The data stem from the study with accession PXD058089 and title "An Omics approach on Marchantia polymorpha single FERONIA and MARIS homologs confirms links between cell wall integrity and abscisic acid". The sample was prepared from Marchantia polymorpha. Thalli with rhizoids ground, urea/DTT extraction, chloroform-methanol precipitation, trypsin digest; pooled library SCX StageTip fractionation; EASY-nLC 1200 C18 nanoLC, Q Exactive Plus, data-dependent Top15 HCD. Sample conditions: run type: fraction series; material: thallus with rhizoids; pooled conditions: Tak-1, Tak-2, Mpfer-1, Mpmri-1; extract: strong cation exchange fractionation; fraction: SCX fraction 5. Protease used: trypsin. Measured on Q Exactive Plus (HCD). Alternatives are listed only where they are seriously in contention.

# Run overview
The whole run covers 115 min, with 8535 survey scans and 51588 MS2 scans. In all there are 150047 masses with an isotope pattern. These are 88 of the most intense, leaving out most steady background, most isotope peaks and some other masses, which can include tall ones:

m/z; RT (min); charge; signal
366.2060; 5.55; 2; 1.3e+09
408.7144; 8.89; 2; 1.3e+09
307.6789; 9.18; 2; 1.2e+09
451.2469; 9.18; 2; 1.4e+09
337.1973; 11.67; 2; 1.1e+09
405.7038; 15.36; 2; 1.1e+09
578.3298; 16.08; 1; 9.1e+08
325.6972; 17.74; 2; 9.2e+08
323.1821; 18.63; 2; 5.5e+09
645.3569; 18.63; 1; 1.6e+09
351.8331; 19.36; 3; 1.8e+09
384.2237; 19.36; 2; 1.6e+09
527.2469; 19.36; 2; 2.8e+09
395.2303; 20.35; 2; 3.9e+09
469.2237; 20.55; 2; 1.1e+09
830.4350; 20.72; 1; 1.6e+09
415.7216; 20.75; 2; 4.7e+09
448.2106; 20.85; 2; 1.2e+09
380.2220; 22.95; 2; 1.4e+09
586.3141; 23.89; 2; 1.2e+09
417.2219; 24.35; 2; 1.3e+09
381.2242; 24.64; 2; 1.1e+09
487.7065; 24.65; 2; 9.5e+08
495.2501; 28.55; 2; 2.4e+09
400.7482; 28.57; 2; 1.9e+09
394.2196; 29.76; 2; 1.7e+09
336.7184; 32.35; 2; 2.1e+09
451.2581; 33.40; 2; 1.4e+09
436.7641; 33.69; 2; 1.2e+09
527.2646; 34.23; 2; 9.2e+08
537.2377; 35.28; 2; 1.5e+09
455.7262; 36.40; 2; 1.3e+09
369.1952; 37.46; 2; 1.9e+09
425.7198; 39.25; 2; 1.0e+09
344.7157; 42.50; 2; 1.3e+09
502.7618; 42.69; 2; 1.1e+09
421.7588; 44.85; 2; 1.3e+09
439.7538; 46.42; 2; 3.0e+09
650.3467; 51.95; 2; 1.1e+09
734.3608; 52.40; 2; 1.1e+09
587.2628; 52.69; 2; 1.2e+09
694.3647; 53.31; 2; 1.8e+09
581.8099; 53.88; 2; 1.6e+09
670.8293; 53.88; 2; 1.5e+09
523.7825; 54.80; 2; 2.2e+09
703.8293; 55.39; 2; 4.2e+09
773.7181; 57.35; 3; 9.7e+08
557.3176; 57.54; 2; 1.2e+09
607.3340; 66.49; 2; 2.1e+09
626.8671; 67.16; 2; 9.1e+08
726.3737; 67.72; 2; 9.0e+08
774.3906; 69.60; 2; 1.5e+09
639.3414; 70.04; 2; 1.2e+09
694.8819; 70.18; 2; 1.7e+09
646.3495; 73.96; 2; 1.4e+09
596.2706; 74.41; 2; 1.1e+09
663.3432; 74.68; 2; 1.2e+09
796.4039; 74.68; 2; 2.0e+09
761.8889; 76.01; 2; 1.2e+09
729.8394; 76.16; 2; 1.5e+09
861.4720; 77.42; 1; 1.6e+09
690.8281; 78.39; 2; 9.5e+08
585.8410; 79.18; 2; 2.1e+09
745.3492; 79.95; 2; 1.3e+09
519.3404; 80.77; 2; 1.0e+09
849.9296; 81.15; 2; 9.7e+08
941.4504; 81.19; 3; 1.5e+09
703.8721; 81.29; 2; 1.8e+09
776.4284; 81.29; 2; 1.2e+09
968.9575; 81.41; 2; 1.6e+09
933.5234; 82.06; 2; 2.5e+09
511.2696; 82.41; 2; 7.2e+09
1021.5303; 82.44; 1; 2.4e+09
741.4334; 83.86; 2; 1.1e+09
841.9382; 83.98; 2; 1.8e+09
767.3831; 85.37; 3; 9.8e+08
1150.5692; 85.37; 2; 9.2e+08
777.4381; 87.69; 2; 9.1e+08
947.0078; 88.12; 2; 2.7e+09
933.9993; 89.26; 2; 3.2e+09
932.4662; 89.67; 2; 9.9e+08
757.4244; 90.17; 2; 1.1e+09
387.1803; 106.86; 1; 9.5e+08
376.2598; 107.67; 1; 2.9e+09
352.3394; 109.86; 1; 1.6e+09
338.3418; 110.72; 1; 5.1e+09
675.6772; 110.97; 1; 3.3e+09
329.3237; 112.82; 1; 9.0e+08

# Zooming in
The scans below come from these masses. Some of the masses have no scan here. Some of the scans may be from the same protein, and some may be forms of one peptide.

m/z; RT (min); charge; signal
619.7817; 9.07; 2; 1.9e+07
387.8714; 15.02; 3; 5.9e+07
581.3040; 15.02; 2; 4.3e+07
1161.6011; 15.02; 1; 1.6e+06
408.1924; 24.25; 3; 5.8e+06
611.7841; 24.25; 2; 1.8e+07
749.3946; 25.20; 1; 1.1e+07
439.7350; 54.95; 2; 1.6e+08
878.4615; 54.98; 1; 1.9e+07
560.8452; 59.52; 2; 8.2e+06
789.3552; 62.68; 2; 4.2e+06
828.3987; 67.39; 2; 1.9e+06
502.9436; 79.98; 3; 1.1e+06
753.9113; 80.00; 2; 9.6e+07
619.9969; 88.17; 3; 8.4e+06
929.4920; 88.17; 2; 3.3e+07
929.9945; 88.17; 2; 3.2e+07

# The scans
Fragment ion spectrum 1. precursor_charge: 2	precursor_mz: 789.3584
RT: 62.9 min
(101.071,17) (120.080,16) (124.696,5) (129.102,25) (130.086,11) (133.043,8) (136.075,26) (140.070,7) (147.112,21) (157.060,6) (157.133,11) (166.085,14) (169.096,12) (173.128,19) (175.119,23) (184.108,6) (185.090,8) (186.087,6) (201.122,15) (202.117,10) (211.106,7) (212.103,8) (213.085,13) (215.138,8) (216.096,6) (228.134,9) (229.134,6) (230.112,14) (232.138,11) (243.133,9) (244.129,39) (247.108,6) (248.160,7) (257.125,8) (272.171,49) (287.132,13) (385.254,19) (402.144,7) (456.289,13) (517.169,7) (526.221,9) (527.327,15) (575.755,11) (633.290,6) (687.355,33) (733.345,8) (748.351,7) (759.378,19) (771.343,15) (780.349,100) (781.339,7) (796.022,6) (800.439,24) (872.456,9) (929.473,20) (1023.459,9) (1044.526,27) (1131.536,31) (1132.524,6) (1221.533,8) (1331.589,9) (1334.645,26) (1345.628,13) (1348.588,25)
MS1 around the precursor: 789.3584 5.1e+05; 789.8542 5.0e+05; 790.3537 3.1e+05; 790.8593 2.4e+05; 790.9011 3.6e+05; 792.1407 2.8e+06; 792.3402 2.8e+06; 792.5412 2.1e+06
Interpreted peaks: a1 at 101.07 | immonium C(cam) at 133.04 | y1 at 175.12 | a2 at 202.12 | b2-H2O at 212.10 | b2-NH3 at 213.09 | internal EL-CO at 215.14 | b2 at 230.11 | internal EL at 243.13 | y2 at 272.17 | b3 at 287.13 | y3 at 385.25 | y4 at 456.29 | b5-NH3 at 517.17 | y5 at 527.33 | y6 at 687.36 | precursor-H2O^2 at 780.35 | y7 at 800.44 | y8 at 929.47 | y10 at 1131.54 | y12 at 1348.59
Candidate sequences:
  QTGC[+57.0215]SDELC[+57.0215]AALPR	firm
Protein: Peptidase A1 domain-containing protein (AXG93_1962s1490, A0A176WG21)

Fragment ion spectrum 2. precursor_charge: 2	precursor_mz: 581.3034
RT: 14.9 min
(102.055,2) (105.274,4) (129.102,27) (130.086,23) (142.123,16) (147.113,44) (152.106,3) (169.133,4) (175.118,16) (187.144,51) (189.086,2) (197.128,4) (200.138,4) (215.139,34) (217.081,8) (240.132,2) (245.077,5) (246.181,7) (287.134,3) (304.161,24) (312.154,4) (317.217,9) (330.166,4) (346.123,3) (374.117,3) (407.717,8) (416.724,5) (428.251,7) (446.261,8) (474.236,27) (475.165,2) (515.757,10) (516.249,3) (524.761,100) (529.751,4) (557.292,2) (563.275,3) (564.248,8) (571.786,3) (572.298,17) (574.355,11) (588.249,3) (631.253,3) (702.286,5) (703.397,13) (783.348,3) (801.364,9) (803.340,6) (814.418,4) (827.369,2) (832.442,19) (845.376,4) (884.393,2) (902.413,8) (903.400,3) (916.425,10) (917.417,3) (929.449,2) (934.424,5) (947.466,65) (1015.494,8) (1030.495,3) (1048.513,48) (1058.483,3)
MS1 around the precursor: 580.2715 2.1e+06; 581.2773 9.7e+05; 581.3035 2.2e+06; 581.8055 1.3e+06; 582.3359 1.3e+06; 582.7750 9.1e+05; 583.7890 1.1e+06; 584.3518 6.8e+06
Interpreted peaks: immonium E at 102.06 | y1-H2O at 129.10 | y1-NH3 at 130.09 | y1 at 147.11 | a2 at 187.14 | internal TD-CO at 189.09 | b2-H2O at 197.13 | b2 at 215.14 | internal TD at 217.08 | internal DE at 245.08 | y2 at 246.18 | b3-H2O at 312.15 | y3 at 317.22 | b3 at 330.17 | internal TDE at 346.12 | internal DEE at 374.12 | y7-H2O^2 at 407.72 | y7^2 at 416.72 | y4-H2O at 428.25 | y4 at 446.26 | y8^2 at 474.24 | internal TDEE at 475.17 | y9-H2O^2 at 515.76 | y9-NH3^2 at 516.25 | y9^2 at 524.76 | precursor-H2O^2 at 572.30 | y5 at 574.36 | b5 at 588.25 | y6 at 703.40 | b7-H2O at 827.37 | y7 at 832.44 | b8 at 916.43 | y8-H2O at 929.45 | y8 at 947.47 | b9 at 1015.49 | y9-H2O at 1030.50 | y9 at 1048.51
Candidate sequences:
  ITDEEKEAVK	firm
Protein: 4-alpha-glucanotransferase (Mp_3g00810, A0AAF6AW12)

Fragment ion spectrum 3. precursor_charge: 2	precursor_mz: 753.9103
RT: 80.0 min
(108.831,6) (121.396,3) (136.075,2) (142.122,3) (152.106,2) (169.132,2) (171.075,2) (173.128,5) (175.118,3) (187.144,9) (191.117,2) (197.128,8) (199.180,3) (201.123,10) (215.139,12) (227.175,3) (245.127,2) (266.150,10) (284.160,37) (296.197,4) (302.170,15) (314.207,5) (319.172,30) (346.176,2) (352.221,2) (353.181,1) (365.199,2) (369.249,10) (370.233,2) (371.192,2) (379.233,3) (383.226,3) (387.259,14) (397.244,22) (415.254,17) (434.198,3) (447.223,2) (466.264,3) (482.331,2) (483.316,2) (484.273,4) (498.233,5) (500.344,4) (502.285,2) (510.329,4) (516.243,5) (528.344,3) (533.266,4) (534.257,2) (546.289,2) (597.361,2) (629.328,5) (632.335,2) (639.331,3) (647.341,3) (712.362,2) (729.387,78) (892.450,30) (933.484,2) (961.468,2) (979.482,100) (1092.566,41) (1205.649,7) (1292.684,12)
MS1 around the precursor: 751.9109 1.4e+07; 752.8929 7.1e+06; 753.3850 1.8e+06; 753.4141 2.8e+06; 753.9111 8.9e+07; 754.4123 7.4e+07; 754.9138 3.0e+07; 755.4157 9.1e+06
Interpreted peaks: immonium Y at 136.08 | internal SL-CO at 173.13 | y1 at 175.12 | a2 at 187.14 | b2-H2O at 197.13 | internal LI-CO at 199.18 | internal SL at 201.12 | b2 at 215.14 | internal LI at 227.18 | b3-H2O at 284.16 | internal PVV at 296.20 | b3 at 302.17 | internal SLI at 314.21 | y3 at 319.17 | y7^2 at 365.20 | internal VVDG at 371.19 | a4 at 387.26 | b4-H2O at 397.24 | b4 at 415.25 | y4 at 434.20 | internal SYPV at 447.22 | b5-H2O at 510.33 | y5-NH3 at 516.24 | y5 at 533.27 | b6-H2O at 597.36 | y6 at 632.34 | y7-NH3 at 712.36 | y7 at 729.39 | y8 at 892.45 | y9-H2O at 961.47 | y9 at 979.48 | y10 at 1092.57 | y11 at 1205.65 | y12 at 1292.68
Candidate sequences:
  LTSLISYPVVDGSR	firm
Protein: Peptidase A1 domain-containing protein (AXG93_1962s1490, A0A176WG21)

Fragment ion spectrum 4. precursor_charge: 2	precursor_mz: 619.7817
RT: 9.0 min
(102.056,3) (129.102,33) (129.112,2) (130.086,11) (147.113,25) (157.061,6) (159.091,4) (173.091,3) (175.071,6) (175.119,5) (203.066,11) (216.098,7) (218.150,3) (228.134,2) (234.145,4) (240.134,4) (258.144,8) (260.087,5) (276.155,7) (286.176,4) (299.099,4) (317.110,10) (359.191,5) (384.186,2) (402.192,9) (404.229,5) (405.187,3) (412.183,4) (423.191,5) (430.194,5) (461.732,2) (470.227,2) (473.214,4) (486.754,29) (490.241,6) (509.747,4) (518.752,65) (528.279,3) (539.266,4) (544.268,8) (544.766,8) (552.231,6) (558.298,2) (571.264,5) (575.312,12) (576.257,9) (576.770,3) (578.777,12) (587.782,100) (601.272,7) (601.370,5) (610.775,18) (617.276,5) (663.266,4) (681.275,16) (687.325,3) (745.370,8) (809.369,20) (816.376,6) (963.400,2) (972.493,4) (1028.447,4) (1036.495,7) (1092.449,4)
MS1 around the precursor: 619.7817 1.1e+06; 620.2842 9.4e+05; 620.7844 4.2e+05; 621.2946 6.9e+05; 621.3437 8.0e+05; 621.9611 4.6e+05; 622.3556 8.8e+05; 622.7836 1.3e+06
Interpreted peaks: immonium E at 102.06 | y1-H2O at 129.10 | y1-NH3 at 130.09 | y1 at 147.11 | a2 at 175.07 | b2 at 203.07 | internal GGL at 228.13 | y2-H2O at 258.14 | b3 at 260.09 | y2 at 276.16 | b4-H2O at 299.10 | b4 at 317.11 | y3-CH4SO at 359.19 | y6^2 at 405.19 | b5-H2O at 412.18 | y3 at 423.19 | b5 at 430.19 | y7^2 at 461.73 | y9-CH4SO^2 at 486.75 | y8^2 at 490.24 | y9-H2O^2 at 509.75 | y9^2 at 518.75 | y4 at 552.23 | precursor-CH4SO^2 at 587.78 | precursor-H2O^2 at 610.78 | y5-CH4SO at 617.28 | y5-H2O at 663.27 | y5 at 681.28 | b7 at 687.33 | y6-CH4SO at 745.37 | y6 at 809.37 | b8 at 816.38 | b9 at 963.40 | y9-CH4SO at 972.49 | b10-CH4SO at 1028.45 | y9 at 1036.50 | b10 at 1092.45
Candidate sequences:
  SDGGLKEEM[+15.9949]EK	firm
Protein: 4-alpha-glucanotransferase (Mp_3g00810, A0AAF6AW12)

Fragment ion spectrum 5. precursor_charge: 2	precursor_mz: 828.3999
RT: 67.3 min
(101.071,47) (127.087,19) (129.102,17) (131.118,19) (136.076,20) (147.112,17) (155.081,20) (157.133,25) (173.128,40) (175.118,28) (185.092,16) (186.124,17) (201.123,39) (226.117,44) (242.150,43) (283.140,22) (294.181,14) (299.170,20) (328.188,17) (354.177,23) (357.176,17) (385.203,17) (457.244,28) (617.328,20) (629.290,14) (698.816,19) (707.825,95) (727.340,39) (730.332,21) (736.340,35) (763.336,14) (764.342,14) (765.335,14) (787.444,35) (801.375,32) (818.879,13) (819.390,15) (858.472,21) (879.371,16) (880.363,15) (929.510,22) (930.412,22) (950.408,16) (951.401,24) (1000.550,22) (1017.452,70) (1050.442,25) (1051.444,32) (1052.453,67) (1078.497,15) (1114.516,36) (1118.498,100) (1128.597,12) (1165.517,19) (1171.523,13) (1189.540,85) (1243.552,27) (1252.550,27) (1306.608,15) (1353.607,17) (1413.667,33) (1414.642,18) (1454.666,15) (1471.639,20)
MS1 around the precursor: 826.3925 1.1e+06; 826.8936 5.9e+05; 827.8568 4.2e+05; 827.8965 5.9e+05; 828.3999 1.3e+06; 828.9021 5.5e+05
Interpreted peaks: immonium Q at 101.07 | internal GP-CO at 127.09 | y1-H2O at 129.10 | immonium Y at 136.08 | y1 at 147.11 | internal GP at 155.08 | a2 at 157.13 | internal PQ at 226.12 | b3 at 242.15 | internal GPQ at 283.14 | y2 at 294.18 | internal GPQA at 354.18 | y3 at 457.24 | y5 at 629.29 | y13-H2O^2 at 698.82 | y13^2 at 707.83 | y14-H2O^2 at 727.34 | y6 at 730.33 | y14^2 at 736.34 | y7 at 801.38 | precursor-H2O^2 at 819.39 | y8 at 930.41 | y9 at 1017.45 | y10 at 1118.50 | y11-H2O at 1171.52 | y11 at 1189.54 | y13 at 1414.64
Candidate sequences:
  ALGPQATSEATGDYFK	firm
Protein: Peptidase A1 domain-containing protein (AXG93_1962s1490, A0A176WG21)

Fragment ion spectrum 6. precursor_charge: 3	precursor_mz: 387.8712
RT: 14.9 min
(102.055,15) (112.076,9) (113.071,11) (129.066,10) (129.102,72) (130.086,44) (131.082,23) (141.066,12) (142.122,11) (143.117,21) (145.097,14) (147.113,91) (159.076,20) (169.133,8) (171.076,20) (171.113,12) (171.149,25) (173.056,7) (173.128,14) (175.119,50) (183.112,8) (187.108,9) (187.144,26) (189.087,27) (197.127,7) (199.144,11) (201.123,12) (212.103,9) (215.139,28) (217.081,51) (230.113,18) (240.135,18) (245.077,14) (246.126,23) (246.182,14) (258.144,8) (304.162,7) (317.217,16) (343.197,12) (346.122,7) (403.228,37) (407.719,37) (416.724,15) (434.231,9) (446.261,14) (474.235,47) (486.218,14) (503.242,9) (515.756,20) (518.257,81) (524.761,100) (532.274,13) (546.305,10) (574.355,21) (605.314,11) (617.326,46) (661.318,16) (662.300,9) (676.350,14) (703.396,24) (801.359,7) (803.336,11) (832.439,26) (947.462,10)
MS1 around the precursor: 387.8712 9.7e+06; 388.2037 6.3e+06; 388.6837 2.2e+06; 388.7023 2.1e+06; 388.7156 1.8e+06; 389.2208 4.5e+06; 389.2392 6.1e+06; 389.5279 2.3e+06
Same neutral mass as scan 2, in a different charge state and at about the same time. Shared peaks include scan 2's y4, y5, y6, y7, y7^2, y8, y8^2 and y9^2.
Interpreted peaks: immonium E at 102.06 | y1-H2O at 129.10 | y1-NH3 at 130.09 | y1 at 147.11 | a2 at 187.14 | b2-H2O at 197.13 | b2 at 215.14 | y2 at 246.18 | y3 at 317.22 | y6-H2O^2 at 343.20 | internal TDE at 346.12 | y7-H2O^2 at 407.72 | y7^2 at 416.72 | y4 at 446.26 | y8^2 at 474.24 | y9-H2O^2 at 515.76 | y9^2 at 524.76 | y5 at 574.36 | y6 at 703.40 | y7 at 832.44 | y8 at 947.46
Candidate sequences:
  ITDEEKEAVK	firm
Protein: 4-alpha-glucanotransferase (Mp_3g00810, A0AAF6AW12)

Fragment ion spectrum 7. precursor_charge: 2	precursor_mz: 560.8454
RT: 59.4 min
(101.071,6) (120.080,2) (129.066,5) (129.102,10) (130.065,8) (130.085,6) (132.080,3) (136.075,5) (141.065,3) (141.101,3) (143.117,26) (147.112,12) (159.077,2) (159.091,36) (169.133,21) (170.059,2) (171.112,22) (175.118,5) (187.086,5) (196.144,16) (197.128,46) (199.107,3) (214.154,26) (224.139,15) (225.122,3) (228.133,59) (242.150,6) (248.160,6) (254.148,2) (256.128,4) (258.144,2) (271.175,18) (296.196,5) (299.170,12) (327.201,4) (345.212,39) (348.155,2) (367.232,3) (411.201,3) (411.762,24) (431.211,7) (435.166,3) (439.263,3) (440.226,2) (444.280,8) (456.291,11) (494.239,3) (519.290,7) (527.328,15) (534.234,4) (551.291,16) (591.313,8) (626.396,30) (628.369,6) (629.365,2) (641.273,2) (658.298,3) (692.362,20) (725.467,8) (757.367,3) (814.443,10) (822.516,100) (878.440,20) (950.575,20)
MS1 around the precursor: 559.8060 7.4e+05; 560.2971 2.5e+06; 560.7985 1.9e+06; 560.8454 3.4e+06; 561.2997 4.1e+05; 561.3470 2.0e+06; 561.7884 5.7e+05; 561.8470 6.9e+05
Interpreted peaks: internal GA-CO at 101.07 | internal GA at 129.07 | a2 at 143.12 | internal PV-CO at 169.13 | b2 at 171.11 | y1 at 175.12 | internal PV at 197.13 | b3 at 228.13 | a4 at 271.18 | internal PVV at 296.20 | b4 at 299.17 | internal APVV at 367.23 | y8^2 at 411.76 | y4-NH3 at 439.26 | y4 at 456.29 | y5 at 527.33 | y6 at 626.40 | y7 at 725.47 | y8 at 822.52 | y10 at 950.58
Candidate sequences:
  AVGAPVVAPIAR	firm
Protein: 4-alpha-glucanotransferase (Mp_3g00810, A0AAF6AW12)

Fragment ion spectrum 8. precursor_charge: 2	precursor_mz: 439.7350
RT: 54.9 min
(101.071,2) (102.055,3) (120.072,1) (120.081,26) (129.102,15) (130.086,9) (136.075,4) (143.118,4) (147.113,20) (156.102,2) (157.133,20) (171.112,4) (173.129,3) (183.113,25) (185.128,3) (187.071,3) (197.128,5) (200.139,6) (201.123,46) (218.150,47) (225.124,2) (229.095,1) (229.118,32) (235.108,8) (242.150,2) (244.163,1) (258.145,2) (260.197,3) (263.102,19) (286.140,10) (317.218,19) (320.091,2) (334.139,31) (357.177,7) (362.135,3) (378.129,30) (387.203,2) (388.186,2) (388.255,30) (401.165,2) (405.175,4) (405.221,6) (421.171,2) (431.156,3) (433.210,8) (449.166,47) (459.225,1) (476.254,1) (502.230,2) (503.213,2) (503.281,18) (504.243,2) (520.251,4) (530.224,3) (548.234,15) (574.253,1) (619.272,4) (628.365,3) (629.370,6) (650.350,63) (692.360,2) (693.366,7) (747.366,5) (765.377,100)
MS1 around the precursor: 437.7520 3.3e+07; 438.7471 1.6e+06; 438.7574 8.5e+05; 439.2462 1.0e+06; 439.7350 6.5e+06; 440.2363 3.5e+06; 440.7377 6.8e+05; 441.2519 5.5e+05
Interpreted peaks: immonium F at 120.08 | y1-H2O at 129.10 | y1-NH3 at 130.09 | internal AV-CO at 143.12 | y1 at 147.11 | internal AV at 171.11 | internal DA at 187.07 | y2-H2O at 200.14 | a2 at 201.12 | y2 at 218.15 | b2 at 229.12 | internal DF-CO at 235.11 | internal AVA at 242.15 | internal DF at 263.10 | internal DAV at 286.14 | y3 at 317.22 | internal FDA at 334.14 | internal DAVA at 357.18 | internal DFD at 378.13 | y4 at 388.26 | internal FDAV at 433.21 | internal DFDA at 449.17 | y5 at 503.28 | y6 at 650.35 | y7-H2O at 747.37 | y7 at 765.38
Candidate sequences:
  IDFDAVAK	firm
Protein: 4-alpha-glucanotransferase (Mp_3g00810, A0AAF6AW12)

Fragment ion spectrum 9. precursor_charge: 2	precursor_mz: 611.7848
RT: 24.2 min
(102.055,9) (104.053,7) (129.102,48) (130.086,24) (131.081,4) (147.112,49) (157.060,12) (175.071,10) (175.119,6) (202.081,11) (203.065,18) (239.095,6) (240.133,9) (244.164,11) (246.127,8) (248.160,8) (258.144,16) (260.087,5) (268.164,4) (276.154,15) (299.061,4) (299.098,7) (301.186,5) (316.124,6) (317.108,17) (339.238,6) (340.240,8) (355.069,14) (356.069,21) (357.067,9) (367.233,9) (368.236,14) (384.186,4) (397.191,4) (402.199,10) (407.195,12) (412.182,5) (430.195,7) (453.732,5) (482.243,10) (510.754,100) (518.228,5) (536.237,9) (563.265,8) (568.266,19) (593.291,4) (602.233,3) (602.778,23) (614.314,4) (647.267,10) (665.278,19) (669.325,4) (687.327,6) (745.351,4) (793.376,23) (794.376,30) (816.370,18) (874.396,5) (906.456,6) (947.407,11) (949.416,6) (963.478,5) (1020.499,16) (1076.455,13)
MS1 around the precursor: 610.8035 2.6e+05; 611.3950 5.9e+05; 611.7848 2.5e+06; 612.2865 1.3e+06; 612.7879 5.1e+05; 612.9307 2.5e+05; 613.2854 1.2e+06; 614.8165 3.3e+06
Against scan 4, this peptide measures about 15.99 Da lighter. Recurring here: scan 4's b2, b3, b4, b5, b7, b8, y1 and y2. Shifted by that mass: that scan's b9 to 947.41, b10 to 1076.46, y3 to 407.20, y4 to 536.24, y5 to 665.28.
Interpreted peaks: immonium E at 102.06 | immonium M at 104.05 | y1-H2O at 129.10 | y1-NH3 at 130.09 | y1 at 147.11 | a2 at 175.07 | b2 at 203.07 | y2-H2O at 258.14 | b3 at 260.09 | y2 at 276.15 | b4-H2O at 299.10 | b4 at 317.11 | y6^2 at 397.19 | a5 at 402.20 | y3 at 407.20 | b5-H2O at 412.18 | b5 at 430.20 | y7^2 at 453.73 | y8^2 at 482.24 | y9^2 at 510.75 | y4-H2O at 518.23 | y4 at 536.24 | y10^2 at 568.27 | precursor-H2O^2 at 602.78 | y5-H2O at 647.27 | y5 at 665.28 | b7 at 687.33 | y6 at 793.38 | b8 at 816.37 | y7 at 906.46 | b9 at 947.41 | y8 at 963.48 | y9 at 1020.50 | b10 at 1076.46
Candidate sequences:
  SDGGLKEEMEK	firm
Protein: 4-alpha-glucanotransferase (Mp_3g00810, A0AAF6AW12)

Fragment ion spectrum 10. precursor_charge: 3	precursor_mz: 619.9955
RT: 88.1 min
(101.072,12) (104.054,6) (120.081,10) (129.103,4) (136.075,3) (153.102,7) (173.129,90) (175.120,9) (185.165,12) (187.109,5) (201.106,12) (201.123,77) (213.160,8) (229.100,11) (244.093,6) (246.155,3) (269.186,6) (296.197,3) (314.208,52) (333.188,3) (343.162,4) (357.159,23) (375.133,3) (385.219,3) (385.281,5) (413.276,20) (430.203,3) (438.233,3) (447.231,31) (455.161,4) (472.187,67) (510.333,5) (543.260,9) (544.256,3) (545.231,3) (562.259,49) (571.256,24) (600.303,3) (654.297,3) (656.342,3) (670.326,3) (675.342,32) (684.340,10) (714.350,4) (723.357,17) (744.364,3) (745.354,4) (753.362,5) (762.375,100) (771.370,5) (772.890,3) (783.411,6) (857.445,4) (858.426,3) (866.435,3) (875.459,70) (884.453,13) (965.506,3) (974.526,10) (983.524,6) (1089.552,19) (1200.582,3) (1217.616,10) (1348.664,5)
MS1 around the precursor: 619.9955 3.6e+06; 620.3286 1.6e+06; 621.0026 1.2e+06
Interpreted peaks: immonium Q at 101.07 | immonium M at 104.05 | a2 at 173.13 | y1 at 175.12 | internal VI-CO at 185.17 | internal PM-CO at 201.11 | b2 at 201.12 | internal VI at 213.16 | internal PM at 229.10 | internal QD at 244.09 | y2 at 246.16 | b3-H2O at 296.20 | b3 at 314.21 | y3 at 333.19 | internal QDV at 343.16 | internal PMQ at 357.16 | internal MQD at 375.13 | a4 at 385.28 | b4 at 413.28 | y4-NH3 at 430.20 | y8^2 at 438.23 | y4 at 447.23 | internal PMQD at 472.19 | b5 at 510.33 | y5-NH3 at 545.23 | y5 at 562.26 | internal PMQDV at 571.26 | y11-H2O^2 at 600.30 | y6 at 675.34 | internal PMQDVL at 684.34 | y13-H2O^2 at 714.35 | y13^2 at 723.36 | y7-H2O at 744.36 | y7-NH3 at 745.35 | y7 at 762.38 | y14^2 at 772.89 | y8-H2O at 857.45 | y8-NH3 at 858.43 | y8 at 875.46 | b8 at 884.45 | b9-H2O at 965.51 | y9 at 974.53 | b9 at 983.52 | y10 at 1089.55 | y11-NH3 at 1200.58 | y11 at 1217.62 | y12 at 1348.66
Candidate sequences:
  TVIVPMQDVLSLDNSAR	firm
Protein: 4-alpha-glucanotransferase (Mp_3g00810, A0AAF6AW12)

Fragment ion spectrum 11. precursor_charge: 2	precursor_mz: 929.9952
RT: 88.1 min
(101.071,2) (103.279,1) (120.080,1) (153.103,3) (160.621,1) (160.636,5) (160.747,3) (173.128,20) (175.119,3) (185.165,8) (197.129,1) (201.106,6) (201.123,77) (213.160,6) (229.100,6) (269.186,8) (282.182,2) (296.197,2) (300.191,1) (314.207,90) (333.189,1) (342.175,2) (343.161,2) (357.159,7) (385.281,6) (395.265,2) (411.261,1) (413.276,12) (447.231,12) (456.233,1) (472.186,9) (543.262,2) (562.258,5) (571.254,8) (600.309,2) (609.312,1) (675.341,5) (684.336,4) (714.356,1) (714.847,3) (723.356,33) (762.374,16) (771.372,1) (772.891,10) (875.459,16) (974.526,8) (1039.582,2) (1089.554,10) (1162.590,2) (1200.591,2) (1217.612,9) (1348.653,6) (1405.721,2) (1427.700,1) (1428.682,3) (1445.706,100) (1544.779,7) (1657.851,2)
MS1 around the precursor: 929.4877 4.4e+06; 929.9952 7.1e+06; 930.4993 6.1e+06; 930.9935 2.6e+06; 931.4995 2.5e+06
Interpreted peaks: immonium Q at 101.07 | a2 at 173.13 | y1 at 175.12 | internal VI-CO at 185.17 | internal VP at 197.13 | internal PM-CO at 201.11 | b2 at 201.12 | internal VI at 213.16 | internal PM at 229.10 | internal VLS-H2O at 282.18 | b3-H2O at 296.20 | internal VLS at 300.19 | b3 at 314.21 | y3 at 333.19 | internal QDV at 343.16 | internal PMQ at 357.16 | a4 at 385.28 | b4-H2O at 395.27 | b4 at 413.28 | y4 at 447.23 | internal PMQD at 472.19 | y5 at 562.26 | internal PMQDV at 571.25 | y11-H2O^2 at 600.31 | y11^2 at 609.31 | y6 at 675.34 | internal PMQDVL at 684.34 | y13-H2O^2 at 714.36 | y13-NH3^2 at 714.85 | y13^2 at 723.36 | y7 at 762.37 | y14^2 at 772.89 | y8 at 875.46 | y9 at 974.53 | y10 at 1089.55 | y11-NH3 at 1200.59 | y11 at 1217.61 | y12 at 1348.65 | y13-H2O at 1427.70 | y13-NH3 at 1428.68 | y13 at 1445.71 | y14 at 1544.78 | y15 at 1657.85
Candidate sequences:
  TVIVPMQDVLSLDNSAR isolated at M+1	firm
Protein: 4-alpha-glucanotransferase (Mp_3g00810, A0AAF6AW12)

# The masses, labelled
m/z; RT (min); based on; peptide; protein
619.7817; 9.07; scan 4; SDGGLKEEM[+15.9949]EK; 4-alpha-glucanotransferase (A0AAF6AW12)
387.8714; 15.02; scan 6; ITDEEKEAVK; 4-alpha-glucanotransferase (A0AAF6AW12)
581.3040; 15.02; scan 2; ITDEEKEAVK; 4-alpha-glucanotransferase (A0AAF6AW12)
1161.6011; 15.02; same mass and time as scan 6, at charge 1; ITDEEKEAVK; 4-alpha-glucanotransferase (A0AAF6AW12)
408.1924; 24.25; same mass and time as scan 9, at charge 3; SDGGLKEEMEK; 4-alpha-glucanotransferase (A0AAF6AW12)
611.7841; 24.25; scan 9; SDGGLKEEMEK; 4-alpha-glucanotransferase (A0AAF6AW12)
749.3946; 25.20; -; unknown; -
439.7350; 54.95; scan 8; IDFDAVAK; 4-alpha-glucanotransferase (A0AAF6AW12)
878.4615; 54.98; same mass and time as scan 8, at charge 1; IDFDAVAK; 4-alpha-glucanotransferase (A0AAF6AW12)
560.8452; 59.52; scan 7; AVGAPVVAPIAR; 4-alpha-glucanotransferase (A0AAF6AW12)
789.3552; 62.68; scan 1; QTGC[+57.0215]SDELC[+57.0215]AALPR; Peptidase A1 domain-containing protein (A0A176WG21)
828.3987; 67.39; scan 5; ALGPQATSEATGDYFK; Peptidase A1 domain-containing protein (A0A176WG21)
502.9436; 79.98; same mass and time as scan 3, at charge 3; LTSLISYPVVDGSR; Peptidase A1 domain-containing protein (A0A176WG21)
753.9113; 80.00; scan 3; LTSLISYPVVDGSR; Peptidase A1 domain-containing protein (A0A176WG21)
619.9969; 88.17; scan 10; TVIVPMQDVLSLDNSAR; 4-alpha-glucanotransferase (A0AAF6AW12)
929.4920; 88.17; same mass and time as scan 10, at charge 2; TVIVPMQDVLSLDNSAR; 4-alpha-glucanotransferase (A0AAF6AW12)
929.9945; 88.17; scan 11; TVIVPMQDVLSLDNSAR isolated at M+1; 4-alpha-glucanotransferase (A0AAF6AW12)

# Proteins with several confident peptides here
- Scans 1, 3 and 5: 3 peptides of Peptidase A1 domain-containing protein (AXG93_1962s1490, A0A176WG21). These scans cover residues 45-60, 172-185 and 364-377 of its 504 residues.
- Scans 2, 4, 6, 7, 8, 9, 10 and 11: 5 peptides of 4-alpha-glucanotransferase (Mp_3g00810, A0AAF6AW12). These scans cover residues 66-77, 196-203, 219-229, 507-516 and 542-558 of its 607 residues.